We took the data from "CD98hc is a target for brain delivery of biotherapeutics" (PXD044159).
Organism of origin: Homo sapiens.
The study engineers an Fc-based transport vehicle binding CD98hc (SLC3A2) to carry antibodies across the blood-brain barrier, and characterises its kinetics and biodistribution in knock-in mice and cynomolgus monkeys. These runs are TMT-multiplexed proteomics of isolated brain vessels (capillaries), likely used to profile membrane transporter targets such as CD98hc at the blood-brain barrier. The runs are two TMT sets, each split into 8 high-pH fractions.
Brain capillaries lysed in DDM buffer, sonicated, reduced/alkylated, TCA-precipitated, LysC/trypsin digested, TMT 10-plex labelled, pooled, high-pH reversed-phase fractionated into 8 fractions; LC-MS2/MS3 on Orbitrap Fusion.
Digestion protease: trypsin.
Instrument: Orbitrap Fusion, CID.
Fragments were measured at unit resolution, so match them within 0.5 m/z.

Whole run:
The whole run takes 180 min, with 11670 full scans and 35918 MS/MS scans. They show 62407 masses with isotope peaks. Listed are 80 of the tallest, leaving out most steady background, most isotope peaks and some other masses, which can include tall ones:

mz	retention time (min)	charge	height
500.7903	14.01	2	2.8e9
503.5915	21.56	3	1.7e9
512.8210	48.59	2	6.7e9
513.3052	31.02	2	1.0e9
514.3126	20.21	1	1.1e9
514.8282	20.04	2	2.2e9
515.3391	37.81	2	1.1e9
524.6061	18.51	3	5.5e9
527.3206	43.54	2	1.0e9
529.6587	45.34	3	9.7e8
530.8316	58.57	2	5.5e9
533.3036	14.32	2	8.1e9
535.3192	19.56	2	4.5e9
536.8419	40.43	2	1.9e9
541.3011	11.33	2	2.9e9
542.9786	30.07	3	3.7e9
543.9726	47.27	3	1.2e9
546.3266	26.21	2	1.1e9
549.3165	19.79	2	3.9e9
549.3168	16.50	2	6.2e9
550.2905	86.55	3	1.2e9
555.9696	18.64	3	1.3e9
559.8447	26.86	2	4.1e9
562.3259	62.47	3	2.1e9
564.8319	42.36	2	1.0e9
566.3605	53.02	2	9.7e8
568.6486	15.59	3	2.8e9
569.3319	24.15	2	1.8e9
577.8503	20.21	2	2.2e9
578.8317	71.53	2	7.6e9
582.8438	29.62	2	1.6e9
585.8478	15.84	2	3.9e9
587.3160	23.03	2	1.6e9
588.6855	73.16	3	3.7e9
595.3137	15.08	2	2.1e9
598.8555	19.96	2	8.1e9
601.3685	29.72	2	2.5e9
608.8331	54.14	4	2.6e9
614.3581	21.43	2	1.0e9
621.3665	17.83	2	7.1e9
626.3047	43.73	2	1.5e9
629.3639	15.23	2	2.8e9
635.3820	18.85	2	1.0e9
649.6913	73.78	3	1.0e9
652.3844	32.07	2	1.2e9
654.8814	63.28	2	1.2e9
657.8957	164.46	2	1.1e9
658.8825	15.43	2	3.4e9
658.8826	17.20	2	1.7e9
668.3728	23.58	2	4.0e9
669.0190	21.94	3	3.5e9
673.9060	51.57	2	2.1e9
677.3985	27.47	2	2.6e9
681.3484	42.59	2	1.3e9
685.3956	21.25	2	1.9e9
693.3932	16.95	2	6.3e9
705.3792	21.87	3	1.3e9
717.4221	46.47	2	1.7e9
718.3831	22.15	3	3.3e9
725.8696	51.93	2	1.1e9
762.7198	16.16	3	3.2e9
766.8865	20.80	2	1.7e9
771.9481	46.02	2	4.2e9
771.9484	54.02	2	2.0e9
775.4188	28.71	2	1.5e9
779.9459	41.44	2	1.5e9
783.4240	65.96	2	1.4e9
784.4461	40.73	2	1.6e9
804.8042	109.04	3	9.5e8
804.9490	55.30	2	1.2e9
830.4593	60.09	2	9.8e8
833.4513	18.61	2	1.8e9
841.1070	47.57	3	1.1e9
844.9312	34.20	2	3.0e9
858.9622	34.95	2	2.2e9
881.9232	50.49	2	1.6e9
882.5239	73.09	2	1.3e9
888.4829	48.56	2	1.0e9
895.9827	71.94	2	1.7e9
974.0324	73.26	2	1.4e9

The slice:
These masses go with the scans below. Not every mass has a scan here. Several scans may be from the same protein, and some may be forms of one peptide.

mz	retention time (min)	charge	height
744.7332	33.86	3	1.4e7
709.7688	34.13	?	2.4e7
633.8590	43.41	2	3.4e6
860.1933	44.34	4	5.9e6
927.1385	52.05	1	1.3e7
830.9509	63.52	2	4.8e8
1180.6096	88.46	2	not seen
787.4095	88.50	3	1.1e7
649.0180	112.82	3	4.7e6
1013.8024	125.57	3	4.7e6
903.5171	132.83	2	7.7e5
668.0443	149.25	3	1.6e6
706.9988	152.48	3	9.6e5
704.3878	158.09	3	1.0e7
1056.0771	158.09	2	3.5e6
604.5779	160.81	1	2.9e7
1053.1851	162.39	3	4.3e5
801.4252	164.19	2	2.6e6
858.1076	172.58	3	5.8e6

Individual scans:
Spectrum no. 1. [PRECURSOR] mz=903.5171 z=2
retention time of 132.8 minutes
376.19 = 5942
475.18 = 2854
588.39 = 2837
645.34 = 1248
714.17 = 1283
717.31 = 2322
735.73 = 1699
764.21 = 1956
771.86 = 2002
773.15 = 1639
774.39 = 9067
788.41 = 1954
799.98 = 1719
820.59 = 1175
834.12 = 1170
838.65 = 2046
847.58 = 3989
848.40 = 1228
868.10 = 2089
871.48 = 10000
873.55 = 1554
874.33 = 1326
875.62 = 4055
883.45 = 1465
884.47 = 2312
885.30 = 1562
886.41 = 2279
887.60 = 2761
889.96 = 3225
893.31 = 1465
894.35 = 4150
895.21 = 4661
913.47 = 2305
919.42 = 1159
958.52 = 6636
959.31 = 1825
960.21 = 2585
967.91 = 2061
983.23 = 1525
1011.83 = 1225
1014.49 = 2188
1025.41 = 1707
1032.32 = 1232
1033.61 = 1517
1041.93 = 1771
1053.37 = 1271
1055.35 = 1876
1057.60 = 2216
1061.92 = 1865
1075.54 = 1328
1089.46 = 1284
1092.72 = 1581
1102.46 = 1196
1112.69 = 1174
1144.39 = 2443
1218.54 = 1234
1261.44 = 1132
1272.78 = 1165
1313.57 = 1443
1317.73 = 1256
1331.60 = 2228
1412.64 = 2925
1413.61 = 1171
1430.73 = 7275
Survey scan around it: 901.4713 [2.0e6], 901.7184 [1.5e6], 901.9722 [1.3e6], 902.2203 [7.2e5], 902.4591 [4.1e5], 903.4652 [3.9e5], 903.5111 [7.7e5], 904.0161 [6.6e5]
Matches: {"FISADQSVALGELVK(tmt)": "99%"}
Source protein: Heat shock 70 kDa protein 12A (HSPA12A, O43301)
Fragment annotation:
376.19 = 5942 (y1)
475.18 = 2854 (y2)
588.39 = 2837 (y3)
645.34 = 1248 (?)
714.17 = 1283 (?)
717.31 = 2322 (y4)
735.73 = 1699 (?)
764.21 = 1956 (?)
771.86 = 2002 (?)
773.15 = 1639 (?)
774.39 = 9067 (y5)
788.41 = 1954 (?)
799.98 = 1719 (?)
820.59 = 1175 (?)
834.12 = 1170 (?)
838.65 = 2046 (?)
847.58 = 3989 (?)
848.40 = 1228 (?)
868.10 = 2089 (?)
871.48 = 10000 (?)
873.55 = 1554 (?)
874.33 = 1326 (?)
875.62 = 4055 (?)
883.45 = 1465 (?)
884.47 = 2312 (?)
885.30 = 1562 (?)
886.41 = 2279 (?)
887.60 = 2761 (y6)
889.96 = 3225 (?)
893.31 = 1465 (?)
894.35 = 4150 (precursor-H2O++)
895.21 = 4661 (?)
913.47 = 2305 (?)
919.42 = 1159 (b9)
958.52 = 6636 (y7)
959.31 = 1825 (?)
960.21 = 2585 (?)
967.91 = 2061 (?)
983.23 = 1525 (?)
1011.83 = 1225 (?)
1014.49 = 2188 (b10-H2O)
1025.41 = 1707 (?)
1032.32 = 1232 (b10)
1033.61 = 1517 (?)
1041.93 = 1771 (?)
1053.37 = 1271 (?)
1055.35 = 1876 (?)
1057.60 = 2216 (y8)
1061.92 = 1865 (?)
1075.54 = 1328 (?)
1089.46 = 1284 (b11)
1092.72 = 1581 (?)
1102.46 = 1196 (?)
1112.69 = 1174 (?)
1144.39 = 2443 (?)
1218.54 = 1234 (b12)
1261.44 = 1132 (?)
1272.78 = 1165 (y10)
1313.57 = 1443 (b13-H2O)
1317.73 = 1256 (?)
1331.60 = 2228 (b13)
1412.64 = 2925 (b14-H2O)
1413.61 = 1171 (?)
1430.73 = 7275 (b14)

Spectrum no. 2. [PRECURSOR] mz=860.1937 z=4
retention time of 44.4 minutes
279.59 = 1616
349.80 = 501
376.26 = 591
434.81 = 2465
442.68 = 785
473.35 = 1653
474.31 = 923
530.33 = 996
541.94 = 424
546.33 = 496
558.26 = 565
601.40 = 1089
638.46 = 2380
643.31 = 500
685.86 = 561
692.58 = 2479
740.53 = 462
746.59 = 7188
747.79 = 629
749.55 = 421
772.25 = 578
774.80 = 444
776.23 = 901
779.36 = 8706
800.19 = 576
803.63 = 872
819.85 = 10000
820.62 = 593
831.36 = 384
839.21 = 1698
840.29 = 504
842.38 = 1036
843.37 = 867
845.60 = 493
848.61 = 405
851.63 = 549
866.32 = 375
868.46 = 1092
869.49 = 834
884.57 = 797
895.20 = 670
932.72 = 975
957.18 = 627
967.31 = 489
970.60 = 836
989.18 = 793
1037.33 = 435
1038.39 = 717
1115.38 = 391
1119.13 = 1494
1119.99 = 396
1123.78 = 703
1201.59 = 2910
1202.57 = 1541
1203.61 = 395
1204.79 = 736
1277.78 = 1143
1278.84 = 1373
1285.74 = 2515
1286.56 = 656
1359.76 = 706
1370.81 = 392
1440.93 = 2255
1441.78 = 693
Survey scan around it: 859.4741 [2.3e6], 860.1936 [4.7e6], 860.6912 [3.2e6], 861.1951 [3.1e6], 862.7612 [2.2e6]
Matches: unassigned

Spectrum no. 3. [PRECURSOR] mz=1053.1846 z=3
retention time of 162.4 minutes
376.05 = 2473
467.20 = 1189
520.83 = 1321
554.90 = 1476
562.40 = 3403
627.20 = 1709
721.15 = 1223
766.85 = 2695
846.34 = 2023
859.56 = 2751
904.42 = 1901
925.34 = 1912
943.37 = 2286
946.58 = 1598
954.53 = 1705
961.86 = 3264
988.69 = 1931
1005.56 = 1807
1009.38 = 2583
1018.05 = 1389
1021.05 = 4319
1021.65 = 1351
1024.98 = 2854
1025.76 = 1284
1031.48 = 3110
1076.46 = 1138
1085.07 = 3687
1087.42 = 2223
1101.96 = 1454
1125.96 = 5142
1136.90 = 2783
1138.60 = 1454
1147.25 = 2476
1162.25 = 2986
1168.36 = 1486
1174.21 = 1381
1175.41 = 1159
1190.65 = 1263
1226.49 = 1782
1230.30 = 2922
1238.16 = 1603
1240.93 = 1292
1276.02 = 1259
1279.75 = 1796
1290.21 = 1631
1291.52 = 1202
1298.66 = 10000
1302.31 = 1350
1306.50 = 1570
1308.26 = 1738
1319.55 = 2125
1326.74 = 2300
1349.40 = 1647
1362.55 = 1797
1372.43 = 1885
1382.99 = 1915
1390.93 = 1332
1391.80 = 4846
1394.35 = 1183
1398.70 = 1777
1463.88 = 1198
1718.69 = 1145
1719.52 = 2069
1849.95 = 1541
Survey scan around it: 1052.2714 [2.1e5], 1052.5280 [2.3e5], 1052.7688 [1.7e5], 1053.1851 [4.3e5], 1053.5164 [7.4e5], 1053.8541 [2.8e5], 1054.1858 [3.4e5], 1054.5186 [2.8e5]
Matches: {"(tmt)-YQAEINDLENLGEMGSGTC(cam)GQVWK(tmt)": "90%"}
Source protein: Dual specificity mitogen-activated protein kinase kinase 7 (MAP2K7, O14733)
Fragment annotation:
376.05 = 2473 (y1)
467.20 = 1189 (?)
520.83 = 1321 (?)
554.90 = 1476 (?)
562.40 = 3403 (y2)
627.20 = 1709 (?)
721.15 = 1223 (b4)
766.85 = 2695 (?)
846.34 = 2023 (y5)
859.56 = 2751 (?)
904.42 = 1901 (?)
925.34 = 1912 (b14++)
943.37 = 2286 (?)
946.58 = 1598 (?)
954.53 = 1705 (?)
961.86 = 3264 (?)
988.69 = 1931 (?)
1005.56 = 1807 (?)
1009.38 = 2583 (?)
1018.05 = 1389 (?)
1021.05 = 4319 (?)
1021.65 = 1351 (?)
1024.98 = 2854 (?)
1025.76 = 1284 (?)
1031.48 = 3110 (?)
1076.46 = 1138 (b18++)
1085.07 = 3687 (?)
1087.42 = 2223 (?)
1101.96 = 1454 (?)
1125.96 = 5142 (?)
1136.90 = 2783 (?)
1138.60 = 1454 (?)
1147.25 = 2476 (?)
1162.25 = 2986 (y19++)
1168.36 = 1486 (?)
1174.21 = 1381 (?)
1175.41 = 1159 (?)
1190.65 = 1263 (?)
1226.49 = 1782 (?)
1230.30 = 2922 (?)
1238.16 = 1603 (?)
1240.93 = 1292 (?)
1276.02 = 1259 (?)
1279.75 = 1796 (?)
1290.21 = 1631 (?)
1291.52 = 1202 (y10-NH3)
1298.66 = 10000 (b22++)
1302.31 = 1350 (?)
1306.50 = 1570 (?)
1308.26 = 1738 (?)
1319.55 = 2125 (y22++)
1326.74 = 2300 (?)
1349.40 = 1647 (?)
1362.55 = 1797 (?)
1372.43 = 1885 (?)
1382.99 = 1915 (?)
1390.93 = 1332 (?)
1391.80 = 4846 (b23++)
1394.35 = 1183 (?)
1398.70 = 1777 (?)
1463.88 = 1198 (?)
1718.69 = 1145 (b13)
1719.52 = 2069 (?)
1849.95 = 1541 (b14)

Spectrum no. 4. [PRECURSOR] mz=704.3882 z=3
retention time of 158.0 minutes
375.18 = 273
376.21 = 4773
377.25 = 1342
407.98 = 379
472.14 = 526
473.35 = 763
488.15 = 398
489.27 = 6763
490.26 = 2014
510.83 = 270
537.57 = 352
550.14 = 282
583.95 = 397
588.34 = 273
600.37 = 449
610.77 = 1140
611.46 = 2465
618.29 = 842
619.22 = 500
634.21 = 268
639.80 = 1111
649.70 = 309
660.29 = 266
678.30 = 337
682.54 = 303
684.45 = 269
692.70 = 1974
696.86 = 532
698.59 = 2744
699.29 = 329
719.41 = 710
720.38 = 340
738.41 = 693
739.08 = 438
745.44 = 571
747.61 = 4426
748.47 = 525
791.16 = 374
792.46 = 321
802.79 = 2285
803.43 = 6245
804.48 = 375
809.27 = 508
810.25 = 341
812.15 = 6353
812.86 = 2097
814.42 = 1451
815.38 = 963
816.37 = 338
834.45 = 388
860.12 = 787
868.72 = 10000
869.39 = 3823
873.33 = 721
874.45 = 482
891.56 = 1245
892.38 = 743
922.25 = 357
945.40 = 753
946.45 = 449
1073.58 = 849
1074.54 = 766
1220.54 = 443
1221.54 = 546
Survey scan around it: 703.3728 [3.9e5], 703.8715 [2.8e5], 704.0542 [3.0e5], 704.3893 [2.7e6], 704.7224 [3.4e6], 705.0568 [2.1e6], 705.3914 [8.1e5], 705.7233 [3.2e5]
Matches: {"(tmt)-EIQTLMQFGDTEIK(tmt)": "99%"}
Source protein: Heat shock 70 kDa protein 12A (HSPA12A, O43301)
Fragment annotation:
375.18 = 273 (?)
376.21 = 4773 (y1)
377.25 = 1342 (y1 M+1)
407.98 = 379 (?)
472.14 = 526 (?)
473.35 = 763 (?)
488.15 = 398 (?)
489.27 = 6763 (y2)
490.26 = 2014 (y2 M+1)
510.83 = 270 (?)
537.57 = 352 (?)
550.14 = 282 (?)
583.95 = 397 (y8++)
588.34 = 273 (?)
600.37 = 449 (?)
610.77 = 1140 (b8++)
611.46 = 2465 (?)
618.29 = 842 (y3)
619.22 = 500 (?)
634.21 = 268 (?)
639.80 = 1111 (b9++)
649.70 = 309 (?)
660.29 = 266 (?)
678.30 = 337 (?)
682.54 = 303 (?)
684.45 = 269 (?)
692.70 = 1974 (?)
696.86 = 532 (?)
698.59 = 2744 (precursor-H2O+++)
699.29 = 329 (?)
719.41 = 710 (y4)
720.38 = 340 (y4 M+1)
738.41 = 693 (?)
739.08 = 438 (?)
745.44 = 571 (?)
747.61 = 4426 (b11++)
748.47 = 525 (?)
791.16 = 374 (?)
792.46 = 321 (?)
802.79 = 2285 (b12-H2O++)
803.43 = 6245 (?)
804.48 = 375 (?)
809.27 = 508 (?)
810.25 = 341 (?)
812.15 = 6353 (b12++)
812.86 = 2097 (?)
814.42 = 1451 (b5)
815.38 = 963 (b5 M+1)
816.37 = 338 (?)
834.45 = 388 (y5)
860.12 = 787 (?)
868.72 = 10000 (b13++)
869.39 = 3823 (?)
873.33 = 721 (?)
874.45 = 482 (?)
891.56 = 1245 (y6)
892.38 = 743 (y6 M+1)
922.25 = 357 (?)
945.40 = 753 (b6)
946.45 = 449 (b6 M+1)
1073.58 = 849 (b7)
1074.54 = 766 (?)
1220.54 = 443 (b8)
1221.54 = 546 (?)

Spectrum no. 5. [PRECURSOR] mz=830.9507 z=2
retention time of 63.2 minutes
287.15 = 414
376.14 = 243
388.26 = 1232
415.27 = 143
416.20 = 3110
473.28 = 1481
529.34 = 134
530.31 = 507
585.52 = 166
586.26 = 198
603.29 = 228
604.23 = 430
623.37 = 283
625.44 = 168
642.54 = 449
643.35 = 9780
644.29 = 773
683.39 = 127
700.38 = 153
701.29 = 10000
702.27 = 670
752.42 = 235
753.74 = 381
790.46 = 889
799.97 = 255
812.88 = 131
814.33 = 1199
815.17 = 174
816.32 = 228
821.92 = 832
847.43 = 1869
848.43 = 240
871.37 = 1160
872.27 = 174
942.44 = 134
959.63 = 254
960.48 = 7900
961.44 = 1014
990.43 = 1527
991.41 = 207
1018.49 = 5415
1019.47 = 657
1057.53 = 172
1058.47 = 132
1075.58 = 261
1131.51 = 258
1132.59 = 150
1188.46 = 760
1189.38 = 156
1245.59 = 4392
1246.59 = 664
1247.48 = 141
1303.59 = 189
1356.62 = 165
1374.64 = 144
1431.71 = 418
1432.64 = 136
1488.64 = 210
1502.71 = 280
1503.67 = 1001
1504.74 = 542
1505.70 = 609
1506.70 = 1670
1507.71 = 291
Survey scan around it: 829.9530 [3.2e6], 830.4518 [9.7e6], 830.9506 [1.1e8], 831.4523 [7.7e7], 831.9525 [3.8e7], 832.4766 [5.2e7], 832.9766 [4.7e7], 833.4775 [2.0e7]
Matches: {"(tmt)-GEP(ox)GP(ox)M(ox)GIP(ox)GVK(tmt)": "40%"}
Source protein: Collagen alpha-2(IX) chain (COL9A2, Q14055), if the peptide is right
Fragment annotation:
287.15 = 414 (b1)
376.14 = 243 (y1)
388.26 = 1232 (a2)
415.27 = 143 (?)
416.20 = 3110 (b2)
473.28 = 1481 (?)
529.34 = 134 (?)
530.31 = 507 (?)
585.52 = 166 (?)
586.26 = 198 (?)
603.29 = 228 (?)
604.23 = 430 (?)
623.37 = 283 (y10++)
625.44 = 168 (?)
642.54 = 449 (?)
643.35 = 9780 (?)
644.29 = 773 (?)
683.39 = 127 (?)
700.38 = 153 (?)
701.29 = 10000 (?)
702.27 = 670 (?)
752.42 = 235 (?)
753.74 = 381 (?)
790.46 = 889 (?)
799.97 = 255 (?)
812.88 = 131 (?)
814.33 = 1199 (?)
815.17 = 174 (?)
816.32 = 228 (?)
821.92 = 832 (precursor-H2O++)
847.43 = 1869 (?)
848.43 = 240 (?)
871.37 = 1160 (?)
872.27 = 174 (?)
942.44 = 134 (?)
959.63 = 254 (?)
960.48 = 7900 (?)
961.44 = 1014 (?)
990.43 = 1527 (?)
991.41 = 207 (?)
1018.49 = 5415 (?)
1019.47 = 657 (?)
1057.53 = 172 (?)
1058.47 = 132 (?)
1075.58 = 261 (y8)
1131.51 = 258 (?)
1132.59 = 150 (?)
1188.46 = 760 (?)
1189.38 = 156 (?)
1245.59 = 4392 (y10)
1246.59 = 664 (y10 M+1)
1247.48 = 141 (?)
1303.59 = 189 (?)
1356.62 = 165 (?)
1374.64 = 144 (?)
1431.71 = 418 (?)
1432.64 = 136 (?)
1488.64 = 210 (?)
1502.71 = 280 (?)
1503.67 = 1001 (?)
1504.74 = 542 (?)
1505.70 = 609 (?)
1506.70 = 1670 (?)
1507.71 = 291 (?)

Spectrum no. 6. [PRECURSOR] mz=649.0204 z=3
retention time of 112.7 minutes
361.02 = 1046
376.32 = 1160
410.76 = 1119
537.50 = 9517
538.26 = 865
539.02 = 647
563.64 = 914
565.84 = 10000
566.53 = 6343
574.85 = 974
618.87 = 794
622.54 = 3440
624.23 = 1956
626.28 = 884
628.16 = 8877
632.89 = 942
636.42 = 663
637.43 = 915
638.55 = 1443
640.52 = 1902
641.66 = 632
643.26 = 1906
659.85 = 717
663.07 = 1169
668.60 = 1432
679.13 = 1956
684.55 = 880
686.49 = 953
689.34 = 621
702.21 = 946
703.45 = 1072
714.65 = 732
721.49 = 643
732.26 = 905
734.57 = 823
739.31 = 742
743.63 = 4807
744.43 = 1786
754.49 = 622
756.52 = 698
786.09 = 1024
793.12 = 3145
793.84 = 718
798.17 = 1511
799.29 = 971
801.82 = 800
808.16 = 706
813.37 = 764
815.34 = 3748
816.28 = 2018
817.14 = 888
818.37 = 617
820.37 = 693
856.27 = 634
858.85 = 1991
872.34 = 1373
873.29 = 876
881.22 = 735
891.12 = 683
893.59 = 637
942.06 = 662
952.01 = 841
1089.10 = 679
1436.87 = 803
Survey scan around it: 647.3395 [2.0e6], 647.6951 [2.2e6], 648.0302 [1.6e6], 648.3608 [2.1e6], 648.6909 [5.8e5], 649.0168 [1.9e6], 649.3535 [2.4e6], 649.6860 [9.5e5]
Matches: {"NDMVELLGPRPFAEK(tmt)": "99%"}
Source protein: Mitochondrial inner membrane m-AAA protease component AFG3L2 (AFG3L2, Q9Y4W6)
Fragment annotation:
361.02 = 1046 (b3)
376.32 = 1160 (y1)
410.76 = 1119 (y5++)
537.50 = 9517 (y7++)
538.26 = 865 (?)
539.02 = 647 (?)
563.64 = 914 (b10++)
565.84 = 10000 (y8++)
566.53 = 6343 (?)
574.85 = 974 (?)
618.87 = 794 (?)
622.54 = 3440 (y9++)
624.23 = 1956 (?)
626.28 = 884 (?)
628.16 = 8877 (?)
632.89 = 942 (?)
636.42 = 663 (?)
637.43 = 915 (?)
638.55 = 1443 (?)
640.52 = 1902 (?)
641.66 = 632 (?)
643.26 = 1906 (precursor-H2O+++)
659.85 = 717 (?)
663.07 = 1169 (?)
668.60 = 1432 (?)
679.13 = 1956 (y10++)
684.55 = 880 (?)
686.49 = 953 (?)
689.34 = 621 (?)
702.21 = 946 (b6)
703.45 = 1072 (?)
714.65 = 732 (?)
721.49 = 643 (?)
732.26 = 905 (?)
734.57 = 823 (y11-H2O++)
739.31 = 742 (?)
743.63 = 4807 (y11++)
744.43 = 1786 (?)
754.49 = 622 (?)
756.52 = 698 (?)
786.09 = 1024 (?)
793.12 = 3145 (y12++)
793.84 = 718 (?)
798.17 = 1511 (?)
799.29 = 971 (?)
801.82 = 800 (?)
808.16 = 706 (?)
813.37 = 764 (?)
815.34 = 3748 (b7)
816.28 = 2018 (b7 M+1)
817.14 = 888 (?)
818.37 = 617 (?)
820.37 = 693 (y5)
856.27 = 634 (?)
858.85 = 1991 (y13++)
872.34 = 1373 (b8)
873.29 = 876 (b8 M+1)
881.22 = 735 (?)
891.12 = 683 (?)
893.59 = 637 (?)
942.06 = 662 (?)
952.01 = 841 (?)
1089.10 = 679 (?)
1436.87 = 803 (?)

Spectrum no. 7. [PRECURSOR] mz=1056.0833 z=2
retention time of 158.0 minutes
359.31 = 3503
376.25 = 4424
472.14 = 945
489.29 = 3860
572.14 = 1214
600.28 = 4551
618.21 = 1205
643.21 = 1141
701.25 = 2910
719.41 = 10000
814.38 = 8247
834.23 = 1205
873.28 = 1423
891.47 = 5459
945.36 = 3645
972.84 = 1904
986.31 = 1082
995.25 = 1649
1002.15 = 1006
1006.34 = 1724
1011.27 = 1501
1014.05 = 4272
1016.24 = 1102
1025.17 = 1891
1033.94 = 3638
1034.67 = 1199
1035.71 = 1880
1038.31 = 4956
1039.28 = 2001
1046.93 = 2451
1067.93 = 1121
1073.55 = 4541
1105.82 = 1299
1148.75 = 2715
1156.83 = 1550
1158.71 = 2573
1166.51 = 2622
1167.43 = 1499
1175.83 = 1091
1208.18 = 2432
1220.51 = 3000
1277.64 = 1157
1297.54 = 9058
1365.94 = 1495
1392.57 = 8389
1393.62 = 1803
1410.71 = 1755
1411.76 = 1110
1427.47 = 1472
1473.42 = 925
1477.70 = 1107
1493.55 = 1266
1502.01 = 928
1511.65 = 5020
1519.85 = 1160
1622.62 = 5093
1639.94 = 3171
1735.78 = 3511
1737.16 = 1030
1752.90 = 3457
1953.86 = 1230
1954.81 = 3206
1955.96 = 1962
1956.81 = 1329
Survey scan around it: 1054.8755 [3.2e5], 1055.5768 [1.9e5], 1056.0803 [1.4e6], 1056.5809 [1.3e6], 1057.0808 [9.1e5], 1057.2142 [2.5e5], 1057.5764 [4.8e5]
The same neutral mass as scan 4, in a different charge state and at about the same time. The peaks in common include that scan's b7, b8, y1, y2, y3, y4, y5 and y6.
Matches: {"(tmt)-EIQTLMQFGDTEIK(tmt)": "90%"}
Source protein: Heat shock 70 kDa protein 12A (HSPA12A, O43301)
Fragment annotation:
359.31 = 3503 (b1)
376.25 = 4424 (y1)
472.14 = 945 (b2)
489.29 = 3860 (y2)
572.14 = 1214 (a3)
600.28 = 4551 (b3)
618.21 = 1205 (y3)
643.21 = 1141 (?)
701.25 = 2910 (b4)
719.41 = 10000 (y4)
814.38 = 8247 (b5)
834.23 = 1205 (y5)
873.28 = 1423 (y6-H2O)
891.47 = 5459 (y6)
945.36 = 3645 (b6)
972.84 = 1904 (?)
986.31 = 1082 (?)
995.25 = 1649 (?)
1002.15 = 1006 (?)
1006.34 = 1724 (?)
1011.27 = 1501 (?)
1014.05 = 4272 (?)
1016.24 = 1102 (?)
1025.17 = 1891 (?)
1033.94 = 3638 (?)
1034.67 = 1199 (?)
1035.71 = 1880 (?)
1038.31 = 4956 (y7)
1039.28 = 2001 (y7 M+1)
1046.93 = 2451 (precursor-H2O++)
1067.93 = 1121 (?)
1073.55 = 4541 (b7)
1105.82 = 1299 (?)
1148.75 = 2715 (?)
1156.83 = 1550 (?)
1158.71 = 2573 (?)
1166.51 = 2622 (y8)
1167.43 = 1499 (y8 M+1)
1175.83 = 1091 (?)
1208.18 = 2432 (?)
1220.51 = 3000 (b8)
1277.64 = 1157 (b9)
1297.54 = 9058 (y9)
1365.94 = 1495 (?)
1392.57 = 8389 (b10)
1393.62 = 1803 (b10 M+1)
1410.71 = 1755 (y10)
1411.76 = 1110 (y10 M+1)
1427.47 = 1472 (?)
1473.42 = 925 (?)
1477.70 = 1107 (?)
1493.55 = 1266 (b11)
1502.01 = 928 (?)
1511.65 = 5020 (y11)
1519.85 = 1160 (?)
1622.62 = 5093 (b12)
1639.94 = 3171 (y12)
1735.78 = 3511 (b13)
1737.16 = 1030 (?)
1752.90 = 3457 (y13)
1953.86 = 1230 (?)
1954.81 = 3206 (?)
1955.96 = 1962 (?)
1956.81 = 1329 (?)

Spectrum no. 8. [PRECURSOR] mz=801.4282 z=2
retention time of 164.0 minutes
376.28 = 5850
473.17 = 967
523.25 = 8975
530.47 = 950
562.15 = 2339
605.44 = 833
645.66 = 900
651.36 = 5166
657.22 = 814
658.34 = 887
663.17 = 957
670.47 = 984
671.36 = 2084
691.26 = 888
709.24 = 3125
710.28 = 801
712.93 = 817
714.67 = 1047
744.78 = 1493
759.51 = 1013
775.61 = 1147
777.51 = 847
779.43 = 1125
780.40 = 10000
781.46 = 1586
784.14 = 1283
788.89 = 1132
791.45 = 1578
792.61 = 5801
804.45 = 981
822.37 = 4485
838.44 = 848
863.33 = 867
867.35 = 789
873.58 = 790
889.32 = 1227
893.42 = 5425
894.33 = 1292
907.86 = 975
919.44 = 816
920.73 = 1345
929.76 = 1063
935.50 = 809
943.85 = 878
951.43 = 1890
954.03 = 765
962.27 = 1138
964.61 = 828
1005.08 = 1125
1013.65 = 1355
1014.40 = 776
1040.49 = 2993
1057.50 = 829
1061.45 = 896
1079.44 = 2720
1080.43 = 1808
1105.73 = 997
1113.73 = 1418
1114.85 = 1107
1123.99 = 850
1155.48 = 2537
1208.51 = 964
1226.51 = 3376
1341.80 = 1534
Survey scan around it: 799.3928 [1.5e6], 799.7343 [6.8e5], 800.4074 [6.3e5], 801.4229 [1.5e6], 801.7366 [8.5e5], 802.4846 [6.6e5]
Matches: {"IFGEDFIEQFK(tmt)": "99%"}
Source protein: Heat shock 70 kDa protein 12A (HSPA12A, O43301)
Fragment annotation:
376.28 = 5850 (y1)
473.17 = 967 (?)
523.25 = 8975 (y2)
530.47 = 950 (?)
562.15 = 2339 (b5)
605.44 = 833 (?)
645.66 = 900 (?)
651.36 = 5166 (y3)
657.22 = 814 (?)
658.34 = 887 (?)
663.17 = 957 (?)
670.47 = 984 (?)
671.36 = 2084 (y9++)
691.26 = 888 (b6-H2O)
709.24 = 3125 (b6)
710.28 = 801 (b6 M+1)
712.93 = 817 (?)
714.67 = 1047 (?)
744.78 = 1493 (y10++)
759.51 = 1013 (?)
775.61 = 1147 (?)
777.51 = 847 (?)
779.43 = 1125 (?)
780.40 = 10000 (y4)
781.46 = 1586 (y4 M+1)
784.14 = 1283 (?)
788.89 = 1132 (?)
791.45 = 1578 (?)
792.61 = 5801 (precursor-H2O++)
804.45 = 981 (?)
822.37 = 4485 (b7)
838.44 = 848 (?)
863.33 = 867 (?)
867.35 = 789 (?)
873.58 = 790 (?)
889.32 = 1227 (?)
893.42 = 5425 (y5)
894.33 = 1292 (y5 M+1)
907.86 = 975 (?)
919.44 = 816 (?)
920.73 = 1345 (?)
929.76 = 1063 (?)
935.50 = 809 (?)
943.85 = 878 (?)
951.43 = 1890 (b8)
954.03 = 765 (?)
962.27 = 1138 (?)
964.61 = 828 (?)
1005.08 = 1125 (?)
1013.65 = 1355 (?)
1014.40 = 776 (?)
1040.49 = 2993 (y6)
1057.50 = 829 (?)
1061.45 = 896 (b9-H2O)
1079.44 = 2720 (b9)
1080.43 = 1808 (b9 M+1)
1105.73 = 997 (?)
1113.73 = 1418 (?)
1114.85 = 1107 (?)
1123.99 = 850 (?)
1155.48 = 2537 (y7)
1208.51 = 964 (b10-H2O)
1226.51 = 3376 (b10)
1341.80 = 1534 (?)

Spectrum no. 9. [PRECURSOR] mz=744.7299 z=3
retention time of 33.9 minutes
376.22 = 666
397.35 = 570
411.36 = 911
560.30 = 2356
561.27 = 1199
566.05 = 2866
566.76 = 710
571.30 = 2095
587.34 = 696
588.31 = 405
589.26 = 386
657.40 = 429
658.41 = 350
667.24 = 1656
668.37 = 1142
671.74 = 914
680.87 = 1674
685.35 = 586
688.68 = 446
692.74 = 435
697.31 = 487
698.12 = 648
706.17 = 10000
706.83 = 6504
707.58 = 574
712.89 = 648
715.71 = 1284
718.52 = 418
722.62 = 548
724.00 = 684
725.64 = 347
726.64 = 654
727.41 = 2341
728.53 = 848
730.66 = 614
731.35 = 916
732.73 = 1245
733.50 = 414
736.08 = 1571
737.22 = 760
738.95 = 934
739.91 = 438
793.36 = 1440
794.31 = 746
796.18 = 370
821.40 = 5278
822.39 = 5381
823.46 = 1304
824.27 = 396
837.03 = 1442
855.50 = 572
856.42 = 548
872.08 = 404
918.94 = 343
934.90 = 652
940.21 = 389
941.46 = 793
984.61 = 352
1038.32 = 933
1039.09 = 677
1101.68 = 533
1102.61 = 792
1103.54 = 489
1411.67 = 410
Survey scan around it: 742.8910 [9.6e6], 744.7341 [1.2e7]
Matches: {"(tmt)-GVGSGPHPPDTQ(deam)QPSPSK(tmt)": "60%"}
Source protein: Tensin-3 (TNS3, Q68CZ2), if the peptide is right
Fragment annotation:
376.22 = 666 (y1)
397.35 = 570 (?)
411.36 = 911 (b7++)
560.30 = 2356 (y3)
561.27 = 1199 (?)
566.05 = 2866 (b10++)
566.76 = 710 (?)
571.30 = 2095 (?)
587.34 = 696 (b5)
588.31 = 405 (?)
589.26 = 386 (?)
657.40 = 429 (?)
658.41 = 350 (?)
667.24 = 1656 (?)
668.37 = 1142 (?)
671.74 = 914 (b12-H2O++)
680.87 = 1674 (b12++)
685.35 = 586 (?)
688.68 = 446 (?)
692.74 = 435 (?)
697.31 = 487 (?)
698.12 = 648 (?)
706.17 = 10000 (y11++)
706.83 = 6504 (?)
707.58 = 574 (?)
712.89 = 648 (?)
715.71 = 1284 (?)
718.52 = 418 (?)
722.62 = 548 (?)
724.00 = 684 (?)
725.64 = 347 (?)
726.64 = 654 (?)
727.41 = 2341 (y5-NH3)
728.53 = 848 (y5-NH3 M+1)
730.66 = 614 (?)
731.35 = 916 (?)
732.73 = 1245 (?)
733.50 = 414 (?)
736.08 = 1571 (b13-H2O++)
737.22 = 760 (?)
738.95 = 934 (precursor-H2O+++)
739.91 = 438 (?)
793.36 = 1440 (b14++ or a7)
794.31 = 746 (?)
796.18 = 370 (?)
821.40 = 5278 (b7)
822.39 = 5381 (?)
823.46 = 1304 (?)
824.27 = 396 (?)
837.03 = 1442 (b15++)
855.50 = 572 (y6-NH3)
856.42 = 548 (?)
872.08 = 404 (?)
918.94 = 343 (?)
934.90 = 652 (?)
940.21 = 389 (?)
941.46 = 793 (?)
984.61 = 352 (y7-NH3)
1038.32 = 933 (?)
1039.09 = 677 (?)
1101.68 = 533 (?)
1102.61 = 792 (y8)
1103.54 = 489 (y8 M+1)
1411.67 = 410 (y11)

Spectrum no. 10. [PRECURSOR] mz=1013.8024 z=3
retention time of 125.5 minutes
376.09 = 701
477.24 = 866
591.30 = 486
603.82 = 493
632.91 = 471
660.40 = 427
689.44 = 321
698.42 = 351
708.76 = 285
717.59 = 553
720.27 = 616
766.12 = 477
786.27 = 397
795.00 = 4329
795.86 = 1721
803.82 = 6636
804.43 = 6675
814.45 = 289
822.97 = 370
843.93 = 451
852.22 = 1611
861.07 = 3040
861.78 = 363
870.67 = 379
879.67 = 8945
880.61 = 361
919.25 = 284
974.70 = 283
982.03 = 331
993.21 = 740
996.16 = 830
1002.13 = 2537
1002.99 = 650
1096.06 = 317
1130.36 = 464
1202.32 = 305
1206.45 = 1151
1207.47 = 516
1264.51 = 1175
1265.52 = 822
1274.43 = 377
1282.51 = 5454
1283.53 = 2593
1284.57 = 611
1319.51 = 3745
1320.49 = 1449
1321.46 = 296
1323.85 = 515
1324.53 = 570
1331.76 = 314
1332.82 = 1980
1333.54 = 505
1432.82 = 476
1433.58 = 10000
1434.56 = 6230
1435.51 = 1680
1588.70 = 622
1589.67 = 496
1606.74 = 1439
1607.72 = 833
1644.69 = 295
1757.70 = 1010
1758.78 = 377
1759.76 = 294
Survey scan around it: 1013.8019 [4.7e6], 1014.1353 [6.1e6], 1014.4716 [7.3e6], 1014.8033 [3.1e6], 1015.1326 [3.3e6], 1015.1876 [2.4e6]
Matches: {"(ac)-MADYSTVPPPSSGSAGGGGGGGGGGGVNDAFK(tmt)": "45%"}
Source protein: Far upstream element-binding protein 1 (FUBP1, Q96AE4), if the peptide is right
Fragment annotation:
376.09 = 701 (y1)
477.24 = 866 (?)
591.30 = 486 (?)
603.82 = 493 (?)
632.91 = 471 (y12++)
660.40 = 427 (?)
689.44 = 321 (?)
698.42 = 351 (?)
708.76 = 285 (?)
717.59 = 553 (?)
720.27 = 616 (?)
766.12 = 477 (?)
786.27 = 397 (?)
795.00 = 4329 (?)
795.86 = 1721 (?)
803.82 = 6636 (?)
804.43 = 6675 (?)
814.45 = 289 (?)
822.97 = 370 (?)
843.93 = 451 (?)
852.22 = 1611 (?)
861.07 = 3040 (?)
861.78 = 363 (?)
870.67 = 379 (?)
879.67 = 8945 (b20-H2O++)
880.61 = 361 (?)
919.25 = 284 (?)
974.70 = 283 (?)
982.03 = 331 (?)
993.21 = 740 (?)
996.16 = 830 (?)
1002.13 = 2537 (b24++)
1002.99 = 650 (?)
1096.06 = 317 (?)
1130.36 = 464 (?)
1202.32 = 305 (?)
1206.45 = 1151 (y27-H2O++)
1207.47 = 516 (?)
1264.51 = 1175 (y12)
1265.52 = 822 (y12 M+1)
1274.43 = 377 (?)
1282.51 = 5454 (?)
1283.53 = 2593 (?)
1284.57 = 611 (?)
1319.51 = 3745 (?)
1320.49 = 1449 (?)
1321.46 = 296 (?)
1323.85 = 515 (?)
1324.53 = 570 (?)
1331.76 = 314 (?)
1332.82 = 1980 (b31++)
1333.54 = 505 (?)
1432.82 = 476 (?)
1433.58 = 10000 (y31++)
1434.56 = 6230 (?)
1435.51 = 1680 (?)
1588.70 = 622 (?)
1589.67 = 496 (?)
1606.74 = 1439 (?)
1607.72 = 833 (?)
1644.69 = 295 (?)
1757.70 = 1010 (b20-H2O)
1758.78 = 377 (b20-H2O M+1)
1759.76 = 294 (?)

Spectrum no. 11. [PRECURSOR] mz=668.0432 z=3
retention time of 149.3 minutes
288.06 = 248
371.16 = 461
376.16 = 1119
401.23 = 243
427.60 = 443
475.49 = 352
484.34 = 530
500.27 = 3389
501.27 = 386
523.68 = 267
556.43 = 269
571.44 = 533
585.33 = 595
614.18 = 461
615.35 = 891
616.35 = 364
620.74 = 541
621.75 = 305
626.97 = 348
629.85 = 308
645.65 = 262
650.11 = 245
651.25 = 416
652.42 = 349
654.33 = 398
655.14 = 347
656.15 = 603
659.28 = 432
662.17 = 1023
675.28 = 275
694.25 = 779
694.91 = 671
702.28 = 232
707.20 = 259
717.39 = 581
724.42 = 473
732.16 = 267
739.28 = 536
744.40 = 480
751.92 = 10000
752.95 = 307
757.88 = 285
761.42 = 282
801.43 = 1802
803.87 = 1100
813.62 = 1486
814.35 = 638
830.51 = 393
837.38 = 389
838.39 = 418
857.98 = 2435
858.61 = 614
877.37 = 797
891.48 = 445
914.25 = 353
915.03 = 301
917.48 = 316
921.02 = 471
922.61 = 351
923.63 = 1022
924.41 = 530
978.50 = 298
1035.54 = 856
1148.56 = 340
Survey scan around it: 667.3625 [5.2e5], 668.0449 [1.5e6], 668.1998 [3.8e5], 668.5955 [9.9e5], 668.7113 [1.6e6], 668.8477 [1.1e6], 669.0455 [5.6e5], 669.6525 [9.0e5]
Matches: {"(tmt)-ERPELLGSFEDVLIR": "99%"}
Source protein: EF-hand calcium-binding domain-containing protein 4A (CRACR2B, Q8N4Y2)
Fragment annotation:
288.06 = 248 (y2)
371.16 = 461 (?)
376.16 = 1119 (?)
401.23 = 243 (y3)
427.60 = 443 (?)
475.49 = 352 (?)
484.34 = 530 (?)
500.27 = 3389 (y4)
501.27 = 386 (y4 M+1)
523.68 = 267 (?)
556.43 = 269 (b8++)
571.44 = 533 (?)
585.33 = 595 (?)
614.18 = 461 (?)
615.35 = 891 (y5)
616.35 = 364 (y5 M+1)
620.74 = 541 (?)
621.75 = 305 (?)
626.97 = 348 (?)
629.85 = 308 (b9++)
645.65 = 262 (?)
650.11 = 245 (?)
651.25 = 416 (?)
652.42 = 349 (?)
654.33 = 398 (?)
655.14 = 347 (?)
656.15 = 603 (?)
659.28 = 432 (?)
662.17 = 1023 (precursor-H2O+++)
675.28 = 275 (?)
694.25 = 779 (?)
694.91 = 671 (?)
702.28 = 232 (?)
707.20 = 259 (?)
717.39 = 581 (?)
724.42 = 473 (?)
732.16 = 267 (?)
739.28 = 536 (?)
744.40 = 480 (?)
751.92 = 10000 (b11++)
752.95 = 307 (?)
757.88 = 285 (?)
761.42 = 282 (?)
801.43 = 1802 (b12++)
803.87 = 1100 (?)
813.62 = 1486 (y14-H2O++)
814.35 = 638 (?)
830.51 = 393 (?)
837.38 = 389 (?)
838.39 = 418 (?)
857.98 = 2435 (b13++)
858.61 = 614 (?)
877.37 = 797 (?)
891.48 = 445 (y7)
914.25 = 353 (?)
915.03 = 301 (?)
917.48 = 316 (?)
921.02 = 471 (?)
922.61 = 351 (?)
923.63 = 1022 (?)
924.41 = 530 (?)
978.50 = 298 (y8)
1035.54 = 856 (y9)
1148.56 = 340 (y10)

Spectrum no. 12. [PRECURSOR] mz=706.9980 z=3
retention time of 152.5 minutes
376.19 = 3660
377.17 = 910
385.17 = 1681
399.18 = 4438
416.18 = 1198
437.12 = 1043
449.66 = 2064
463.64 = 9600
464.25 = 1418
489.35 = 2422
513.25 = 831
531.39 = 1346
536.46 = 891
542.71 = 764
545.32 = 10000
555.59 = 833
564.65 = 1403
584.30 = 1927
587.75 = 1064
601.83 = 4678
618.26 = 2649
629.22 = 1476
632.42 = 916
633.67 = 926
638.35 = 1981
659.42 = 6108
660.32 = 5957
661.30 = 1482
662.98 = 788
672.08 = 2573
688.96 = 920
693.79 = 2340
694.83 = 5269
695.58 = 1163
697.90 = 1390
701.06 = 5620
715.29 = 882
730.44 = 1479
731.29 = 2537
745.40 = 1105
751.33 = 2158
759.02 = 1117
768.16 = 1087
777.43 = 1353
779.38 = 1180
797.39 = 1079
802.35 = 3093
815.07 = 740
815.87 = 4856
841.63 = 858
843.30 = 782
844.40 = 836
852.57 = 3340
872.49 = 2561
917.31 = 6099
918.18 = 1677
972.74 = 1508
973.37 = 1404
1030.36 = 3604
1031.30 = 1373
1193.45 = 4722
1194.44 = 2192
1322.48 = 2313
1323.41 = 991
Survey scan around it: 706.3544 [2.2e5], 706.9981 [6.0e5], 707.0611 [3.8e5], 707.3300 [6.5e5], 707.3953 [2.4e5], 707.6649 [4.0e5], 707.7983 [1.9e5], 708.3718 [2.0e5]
Matches: {"(tmt)-GEPFHEYLDSMFFDR": "99%"}
Source protein: G protein-coupled receptor kinase 5 (GRK5, P34947)
Fragment annotation:
376.19 = 3660 (?)
377.17 = 910 (?)
385.17 = 1681 (?)
399.18 = 4438 (b5++)
416.18 = 1198 (b2)
437.12 = 1043 (y3)
449.66 = 2064 (?)
463.64 = 9600 (b6++)
464.25 = 1418 (?)
489.35 = 2422 (?)
513.25 = 831 (b3)
531.39 = 1346 (?)
536.46 = 891 (y12+++ or b7-H2O++)
542.71 = 764 (?)
545.32 = 10000 (b7++)
555.59 = 833 (?)
564.65 = 1403 (?)
584.30 = 1927 (y4)
587.75 = 1064 (?)
601.83 = 4678 (b8++)
618.26 = 2649 (?)
629.22 = 1476 (?)
632.42 = 916 (?)
633.67 = 926 (?)
638.35 = 1981 (?)
659.42 = 6108 (b9++)
660.32 = 5957 (?)
661.30 = 1482 (?)
662.98 = 788 (?)
672.08 = 2573 (?)
688.96 = 920 (?)
693.79 = 2340 (b10-H2O++)
694.83 = 5269 (?)
695.58 = 1163 (?)
697.90 = 1390 (?)
701.06 = 5620 (precursor-H2O+++)
715.29 = 882 (y5)
730.44 = 1479 (y11++)
731.29 = 2537 (?)
745.40 = 1105 (?)
751.33 = 2158 (?)
759.02 = 1117 (?)
768.16 = 1087 (b11++)
777.43 = 1353 (?)
779.38 = 1180 (b5-H2O)
797.39 = 1079 (b5)
802.35 = 3093 (y6)
815.07 = 740 (?)
815.87 = 4856 (?)
841.63 = 858 (?)
843.30 = 782 (y13-H2O++)
844.40 = 836 (?)
852.57 = 3340 (y13++)
872.49 = 2561 (?)
917.31 = 6099 (y7)
918.18 = 1677 (y7 M+1)
972.74 = 1508 (b14++)
973.37 = 1404 (?)
1030.36 = 3604 (y8)
1031.30 = 1373 (y8 M+1)
1193.45 = 4722 (y9)
1194.44 = 2192 (y9 M+1)
1322.48 = 2313 (y10)
1323.41 = 991 (y10 M+1)

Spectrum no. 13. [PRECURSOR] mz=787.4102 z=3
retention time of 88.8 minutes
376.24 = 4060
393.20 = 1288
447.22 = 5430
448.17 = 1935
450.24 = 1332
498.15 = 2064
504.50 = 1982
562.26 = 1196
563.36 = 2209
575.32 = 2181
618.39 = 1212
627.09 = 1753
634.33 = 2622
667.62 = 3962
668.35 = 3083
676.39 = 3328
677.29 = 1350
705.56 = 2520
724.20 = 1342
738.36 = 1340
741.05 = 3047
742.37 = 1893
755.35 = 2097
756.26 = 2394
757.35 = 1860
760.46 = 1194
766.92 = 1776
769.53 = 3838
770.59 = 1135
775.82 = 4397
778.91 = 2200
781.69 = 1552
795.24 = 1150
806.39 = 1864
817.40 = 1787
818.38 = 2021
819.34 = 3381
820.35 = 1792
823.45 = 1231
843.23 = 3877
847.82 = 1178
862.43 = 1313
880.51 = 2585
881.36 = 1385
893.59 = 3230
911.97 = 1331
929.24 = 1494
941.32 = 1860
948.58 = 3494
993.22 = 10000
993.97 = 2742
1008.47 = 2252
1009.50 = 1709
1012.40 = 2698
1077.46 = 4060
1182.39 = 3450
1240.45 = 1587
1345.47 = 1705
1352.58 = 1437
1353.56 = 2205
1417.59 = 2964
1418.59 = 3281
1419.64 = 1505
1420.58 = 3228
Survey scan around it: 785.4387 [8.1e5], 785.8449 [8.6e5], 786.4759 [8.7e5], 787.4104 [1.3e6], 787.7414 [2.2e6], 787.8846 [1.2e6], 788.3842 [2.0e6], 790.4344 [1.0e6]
Matches: {"(tmt)-AAVN(deam)GYSGSDTVGAGFTQAK(tmt)": "85%"}
Source protein: Heat shock 70 kDa protein 12A (HSPA12A, O43301)
Fragment annotation:
376.24 = 4060 (y1)
393.20 = 1288 (?)
447.22 = 5430 (y2)
448.17 = 1935 (y2 M+1)
450.24 = 1332 (?)
498.15 = 2064 (?)
504.50 = 1982 (?)
562.26 = 1196 (?)
563.36 = 2209 (?)
575.32 = 2181 (y3)
618.39 = 1212 (b11-H2O++)
627.09 = 1753 (?)
634.33 = 2622 (?)
667.62 = 3962 (?)
668.35 = 3083 (?)
676.39 = 3328 (y4)
677.29 = 1350 (y4 M+1)
705.56 = 2520 (b13++)
724.20 = 1342 (?)
738.36 = 1340 (?)
741.05 = 3047 (b14++)
742.37 = 1893 (?)
755.35 = 2097 (?)
756.26 = 2394 (?)
757.35 = 1860 (?)
760.46 = 1194 (b15-H2O++)
766.92 = 1776 (?)
769.53 = 3838 (b15++)
770.59 = 1135 (?)
775.82 = 4397 (?)
778.91 = 2200 (?)
781.69 = 1552 (precursor-H2O+++)
795.24 = 1150 (?)
806.39 = 1864 (b6)
817.40 = 1787 (?)
818.38 = 2021 (?)
819.34 = 3381 (?)
820.35 = 1792 (?)
823.45 = 1231 (y5)
843.23 = 3877 (b16++)
847.82 = 1178 (?)
862.43 = 1313 (y6-H2O)
880.51 = 2585 (y6)
881.36 = 1385 (y6 M+1)
893.59 = 3230 (b17++)
911.97 = 1331 (?)
929.24 = 1494 (?)
941.32 = 1860 (?)
948.58 = 3494 (b18-H2O++)
993.22 = 10000 (b19++)
993.97 = 2742 (?)
1008.47 = 2252 (y8)
1009.50 = 1709 (?)
1012.40 = 2698 (?)
1077.46 = 4060 (?)
1182.39 = 3450 (?)
1240.45 = 1587 (?)
1345.47 = 1705 (?)
1352.58 = 1437 (b12)
1353.56 = 2205 (?)
1417.59 = 2964 (?)
1418.59 = 3281 (?)
1419.64 = 1505 (?)
1420.58 = 3228 (?)

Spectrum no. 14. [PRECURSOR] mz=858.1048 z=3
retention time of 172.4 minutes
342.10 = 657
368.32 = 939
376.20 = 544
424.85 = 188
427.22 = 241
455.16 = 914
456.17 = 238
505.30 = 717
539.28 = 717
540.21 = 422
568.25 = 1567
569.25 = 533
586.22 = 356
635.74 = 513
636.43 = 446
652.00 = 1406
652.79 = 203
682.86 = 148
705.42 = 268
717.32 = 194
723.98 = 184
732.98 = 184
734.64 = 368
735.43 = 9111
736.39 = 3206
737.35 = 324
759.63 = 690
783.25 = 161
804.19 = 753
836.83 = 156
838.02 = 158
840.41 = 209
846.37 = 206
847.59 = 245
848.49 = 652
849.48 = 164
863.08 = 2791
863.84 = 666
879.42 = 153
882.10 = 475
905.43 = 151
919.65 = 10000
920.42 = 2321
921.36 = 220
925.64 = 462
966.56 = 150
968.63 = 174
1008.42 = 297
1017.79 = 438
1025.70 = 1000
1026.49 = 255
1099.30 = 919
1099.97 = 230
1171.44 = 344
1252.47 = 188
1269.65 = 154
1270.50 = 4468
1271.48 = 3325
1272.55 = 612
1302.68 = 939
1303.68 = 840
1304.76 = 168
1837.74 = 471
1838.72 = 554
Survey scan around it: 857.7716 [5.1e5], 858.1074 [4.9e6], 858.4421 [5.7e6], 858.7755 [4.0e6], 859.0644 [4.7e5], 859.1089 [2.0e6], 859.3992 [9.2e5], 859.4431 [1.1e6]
Matches: {"(tmt)-WDGEGSM(ox)YVPEDLLPVYK(tmt)": "90%"}
Source protein: Pyridoxal kinase (PDXK, O00764)
Fragment annotation:
342.10 = 657 (?)
368.32 = 939 (y4++)
376.20 = 544 (y1)
424.85 = 188 (?)
427.22 = 241 (?)
455.16 = 914 (?)
456.17 = 238 (?)
505.30 = 717 (?)
539.28 = 717 (y2)
540.21 = 422 (?)
568.25 = 1567 (?)
569.25 = 533 (?)
586.22 = 356 (b8++)
635.74 = 513 (b9++)
636.43 = 446 (?)
652.00 = 1406 (y9++)
652.79 = 203 (?)
682.86 = 148 (?)
705.42 = 268 (?)
717.32 = 194 (?)
723.98 = 184 (?)
732.98 = 184 (?)
734.64 = 368 (?)
735.43 = 9111 (y4)
736.39 = 3206 (y4 M+1)
737.35 = 324 (?)
759.63 = 690 (?)
783.25 = 161 (?)
804.19 = 753 (?)
836.83 = 156 (?)
838.02 = 158 (?)
840.41 = 209 (?)
846.37 = 206 (?)
847.59 = 245 (y12-H2O++)
848.49 = 652 (y5)
849.48 = 164 (y5 M+1)
863.08 = 2791 (b13++)
863.84 = 666 (?)
879.42 = 153 (?)
882.10 = 475 (?)
905.43 = 151 (?)
919.65 = 10000 (b14++)
920.42 = 2321 (?)
921.36 = 220 (?)
925.64 = 462 (?)
966.56 = 150 (?)
968.63 = 174 (?)
1008.42 = 297 (b7)
1017.79 = 438 (?)
1025.70 = 1000 (?)
1026.49 = 255 (?)
1099.30 = 919 (b17++)
1099.97 = 230 (?)
1171.44 = 344 (b8)
1252.47 = 188 (?)
1269.65 = 154 (?)
1270.50 = 4468 (b9)
1271.48 = 3325 (b9 M+1)
1272.55 = 612 (?)
1302.68 = 939 (y9)
1303.68 = 840 (y9 M+1)
1304.76 = 168 (?)
1837.74 = 471 (b14)
1838.72 = 554 (b14 M+1)

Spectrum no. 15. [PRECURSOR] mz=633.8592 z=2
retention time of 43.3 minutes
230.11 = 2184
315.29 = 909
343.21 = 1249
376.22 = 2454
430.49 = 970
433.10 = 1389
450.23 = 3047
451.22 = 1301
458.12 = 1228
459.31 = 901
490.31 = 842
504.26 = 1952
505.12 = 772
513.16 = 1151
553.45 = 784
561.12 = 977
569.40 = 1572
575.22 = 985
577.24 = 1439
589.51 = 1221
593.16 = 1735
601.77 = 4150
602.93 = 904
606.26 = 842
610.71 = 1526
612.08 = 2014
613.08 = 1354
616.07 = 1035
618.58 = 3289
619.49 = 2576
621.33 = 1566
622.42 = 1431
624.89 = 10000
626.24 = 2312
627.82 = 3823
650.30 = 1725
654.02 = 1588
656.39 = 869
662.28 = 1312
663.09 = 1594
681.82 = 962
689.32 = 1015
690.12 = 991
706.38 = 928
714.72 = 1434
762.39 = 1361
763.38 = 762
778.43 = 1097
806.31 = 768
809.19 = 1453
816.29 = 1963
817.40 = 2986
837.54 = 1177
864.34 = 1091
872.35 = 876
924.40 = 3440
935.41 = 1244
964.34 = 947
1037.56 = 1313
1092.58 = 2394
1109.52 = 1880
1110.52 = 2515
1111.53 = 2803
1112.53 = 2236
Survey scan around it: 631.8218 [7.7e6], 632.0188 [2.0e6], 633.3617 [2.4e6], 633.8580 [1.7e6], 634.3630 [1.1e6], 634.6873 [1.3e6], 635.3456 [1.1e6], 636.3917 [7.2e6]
Matches: {"(tmt)-ISMENSK(tmt)": "65%"}
Source protein: 1-phosphatidylinositol 4,5-bisphosphate phosphodiesterase beta-4 (PLCB4, Q15147), if the peptide is right
Fragment annotation:
230.11 = 2184 (?)
315.29 = 909 (a1)
343.21 = 1249 (b1)
376.22 = 2454 (y1)
430.49 = 970 (?)
433.10 = 1389 (?)
450.23 = 3047 (?)
451.22 = 1301 (?)
458.12 = 1228 (?)
459.31 = 901 (?)
490.31 = 842 (?)
504.26 = 1952 (?)
505.12 = 772 (?)
513.16 = 1151 (?)
553.45 = 784 (?)
561.12 = 977 (?)
569.40 = 1572 (?)
575.22 = 985 (?)
577.24 = 1439 (y3)
589.51 = 1221 (?)
593.16 = 1735 (?)
601.77 = 4150 (?)
602.93 = 904 (?)
606.26 = 842 (?)
610.71 = 1526 (?)
612.08 = 2014 (?)
613.08 = 1354 (?)
616.07 = 1035 (?)
618.58 = 3289 (?)
619.49 = 2576 (?)
621.33 = 1566 (?)
622.42 = 1431 (?)
624.89 = 10000 (precursor-H2O++)
626.24 = 2312 (?)
627.82 = 3823 (?)
650.30 = 1725 (?)
654.02 = 1588 (?)
656.39 = 869 (?)
662.28 = 1312 (?)
663.09 = 1594 (?)
681.82 = 962 (?)
689.32 = 1015 (y4-NH3)
690.12 = 991 (?)
706.38 = 928 (y4)
714.72 = 1434 (?)
762.39 = 1361 (?)
763.38 = 762 (?)
778.43 = 1097 (?)
806.31 = 768 (?)
809.19 = 1453 (?)
816.29 = 1963 (?)
817.40 = 2986 (?)
837.54 = 1177 (y5)
864.34 = 1091 (?)
872.35 = 876 (?)
924.40 = 3440 (y6)
935.41 = 1244 (?)
964.34 = 947 (?)
1037.56 = 1313 (?)
1092.58 = 2394 (?)
1109.52 = 1880 (?)
1110.52 = 2515 (?)
1111.53 = 2803 (?)
1112.53 = 2236 (?)

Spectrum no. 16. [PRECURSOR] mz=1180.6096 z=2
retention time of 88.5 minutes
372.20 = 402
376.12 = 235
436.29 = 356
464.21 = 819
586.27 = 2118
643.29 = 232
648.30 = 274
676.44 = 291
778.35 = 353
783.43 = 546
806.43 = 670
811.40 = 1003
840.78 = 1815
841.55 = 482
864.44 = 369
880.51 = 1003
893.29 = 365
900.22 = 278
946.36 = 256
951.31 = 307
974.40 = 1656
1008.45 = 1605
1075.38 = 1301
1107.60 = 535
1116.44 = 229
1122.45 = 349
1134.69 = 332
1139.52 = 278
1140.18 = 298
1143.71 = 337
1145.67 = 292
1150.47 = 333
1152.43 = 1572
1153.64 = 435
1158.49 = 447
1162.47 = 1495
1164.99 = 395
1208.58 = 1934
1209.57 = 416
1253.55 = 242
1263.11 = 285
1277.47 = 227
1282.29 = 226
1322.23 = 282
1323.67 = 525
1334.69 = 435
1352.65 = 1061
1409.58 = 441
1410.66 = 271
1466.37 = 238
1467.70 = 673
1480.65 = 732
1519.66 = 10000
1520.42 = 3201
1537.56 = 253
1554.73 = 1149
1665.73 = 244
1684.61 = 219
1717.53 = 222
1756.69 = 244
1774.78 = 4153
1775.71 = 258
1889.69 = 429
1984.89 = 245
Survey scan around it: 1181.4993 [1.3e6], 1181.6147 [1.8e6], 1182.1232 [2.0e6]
Same neutral mass as scan 13, at another charge and at about the same time. Shared peaks include scan 13's b12, y1, y4, y6 and y8.
Matches: {"(tmt)-AAVN(deam)GYSGSDTVGAGFTQAK(tmt)": "98%"}
Source protein: Heat shock 70 kDa protein 12A (HSPA12A, O43301)
Fragment annotation:
372.20 = 402 (b2)
376.12 = 235 (y1)
436.29 = 356 (?)
464.21 = 819 (?)
586.27 = 2118 (b4)
643.29 = 232 (b5)
648.30 = 274 (?)
676.44 = 291 (y4)
778.35 = 353 (a6)
783.43 = 546 (?)
806.43 = 670 (?)
811.40 = 1003 (?)
840.78 = 1815 (?)
841.55 = 482 (?)
864.44 = 369 (?)
880.51 = 1003 (y6)
893.29 = 365 (b7)
900.22 = 278 (?)
946.36 = 256 (?)
951.31 = 307 (?)
974.40 = 1656 (?)
1008.45 = 1605 (y8)
1075.38 = 1301 (?)
1107.60 = 535 (y9)
1116.44 = 229 (?)
1122.45 = 349 (?)
1134.69 = 332 (?)
1139.52 = 278 (?)
1140.18 = 298 (?)
1143.71 = 337 (?)
1145.67 = 292 (?)
1150.47 = 333 (?)
1152.43 = 1572 (b10)
1153.64 = 435 (?)
1158.49 = 447 (?)
1162.47 = 1495 (?)
1164.99 = 395 (?)
1208.58 = 1934 (y10)
1209.57 = 416 (y10 M+1)
1253.55 = 242 (b11)
1263.11 = 285 (?)
1277.47 = 227 (?)
1282.29 = 226 (?)
1322.23 = 282 (?)
1323.67 = 525 (y11)
1334.69 = 435 (b12-H2O)
1352.65 = 1061 (b12)
1409.58 = 441 (b13)
1410.66 = 271 (?)
1466.37 = 238 (?)
1467.70 = 673 (y13)
1480.65 = 732 (b14)
1519.66 = 10000 (b15-H2O)
1520.42 = 3201 (?)
1537.56 = 253 (b15)
1554.73 = 1149 (y14)
1665.73 = 244 (?)
1684.61 = 219 (b16)
1717.53 = 222 (?)
1756.69 = 244 (?)
1774.78 = 4153 (y16)
1775.71 = 258 (y16 M+1)
1889.69 = 429 (?)
1984.89 = 245 (b19)

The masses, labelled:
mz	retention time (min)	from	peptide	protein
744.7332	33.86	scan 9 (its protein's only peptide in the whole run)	(tmt)-GVGSGPHPPDTQ(deam)QPSPSK(tmt) (uncertain)	TNS3, if the peptide is right (rests on one peptide)
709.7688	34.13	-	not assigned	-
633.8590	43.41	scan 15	(tmt)-ISMENSK(tmt) (uncertain)	PLCB4, if the peptide is right
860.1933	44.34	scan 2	not assigned	-
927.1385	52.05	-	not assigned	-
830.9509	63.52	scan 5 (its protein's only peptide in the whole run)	(tmt)-GEP(ox)GP(ox)M(ox)GIP(ox)GVK(tmt) (only a guess)	COL9A2, if the peptide is right (rests on one peptide)
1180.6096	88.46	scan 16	(tmt)-AAVN(deam)GYSGSDTVGAGFTQAK(tmt)	HSPA12A
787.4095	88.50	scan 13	(tmt)-AAVN(deam)GYSGSDTVGAGFTQAK(tmt)	HSPA12A
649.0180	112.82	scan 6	NDMVELLGPRPFAEK(tmt)	AFG3L2
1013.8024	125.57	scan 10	(ac)-MADYSTVPPPSSGSAGGGGGGGGGGGVNDAFK(tmt) (only a guess)	FUBP1, if the peptide is right
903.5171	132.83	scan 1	FISADQSVALGELVK(tmt)	HSPA12A
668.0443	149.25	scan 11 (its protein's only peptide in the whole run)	(tmt)-ERPELLGSFEDVLIR	CRACR2B (rests on one peptide)
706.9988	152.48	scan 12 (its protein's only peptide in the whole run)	(tmt)-GEPFHEYLDSMFFDR	GRK5 (rests on one peptide)
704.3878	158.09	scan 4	(tmt)-EIQTLMQFGDTEIK(tmt)	HSPA12A
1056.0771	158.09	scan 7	(tmt)-EIQTLMQFGDTEIK(tmt)	HSPA12A
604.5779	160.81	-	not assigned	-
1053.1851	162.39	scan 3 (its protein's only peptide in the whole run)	(tmt)-YQAEINDLENLGEMGSGTC(cam)GQVWK(tmt)	MAP2K7 (rests on one peptide)
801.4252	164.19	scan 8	IFGEDFIEQFK(tmt)	HSPA12A
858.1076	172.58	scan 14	(tmt)-WDGEGSM(ox)YVPEDLLPVYK(tmt)	PDXK

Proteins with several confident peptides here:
- Scans 1, 4, 7, 8, 13 and 16: 4 peptides of Heat shock 70 kDa protein 12A (HSPA12A, O43301). These scans cover residues 261-280, 362-372, 571-585 and 641-654 of its 675 residues.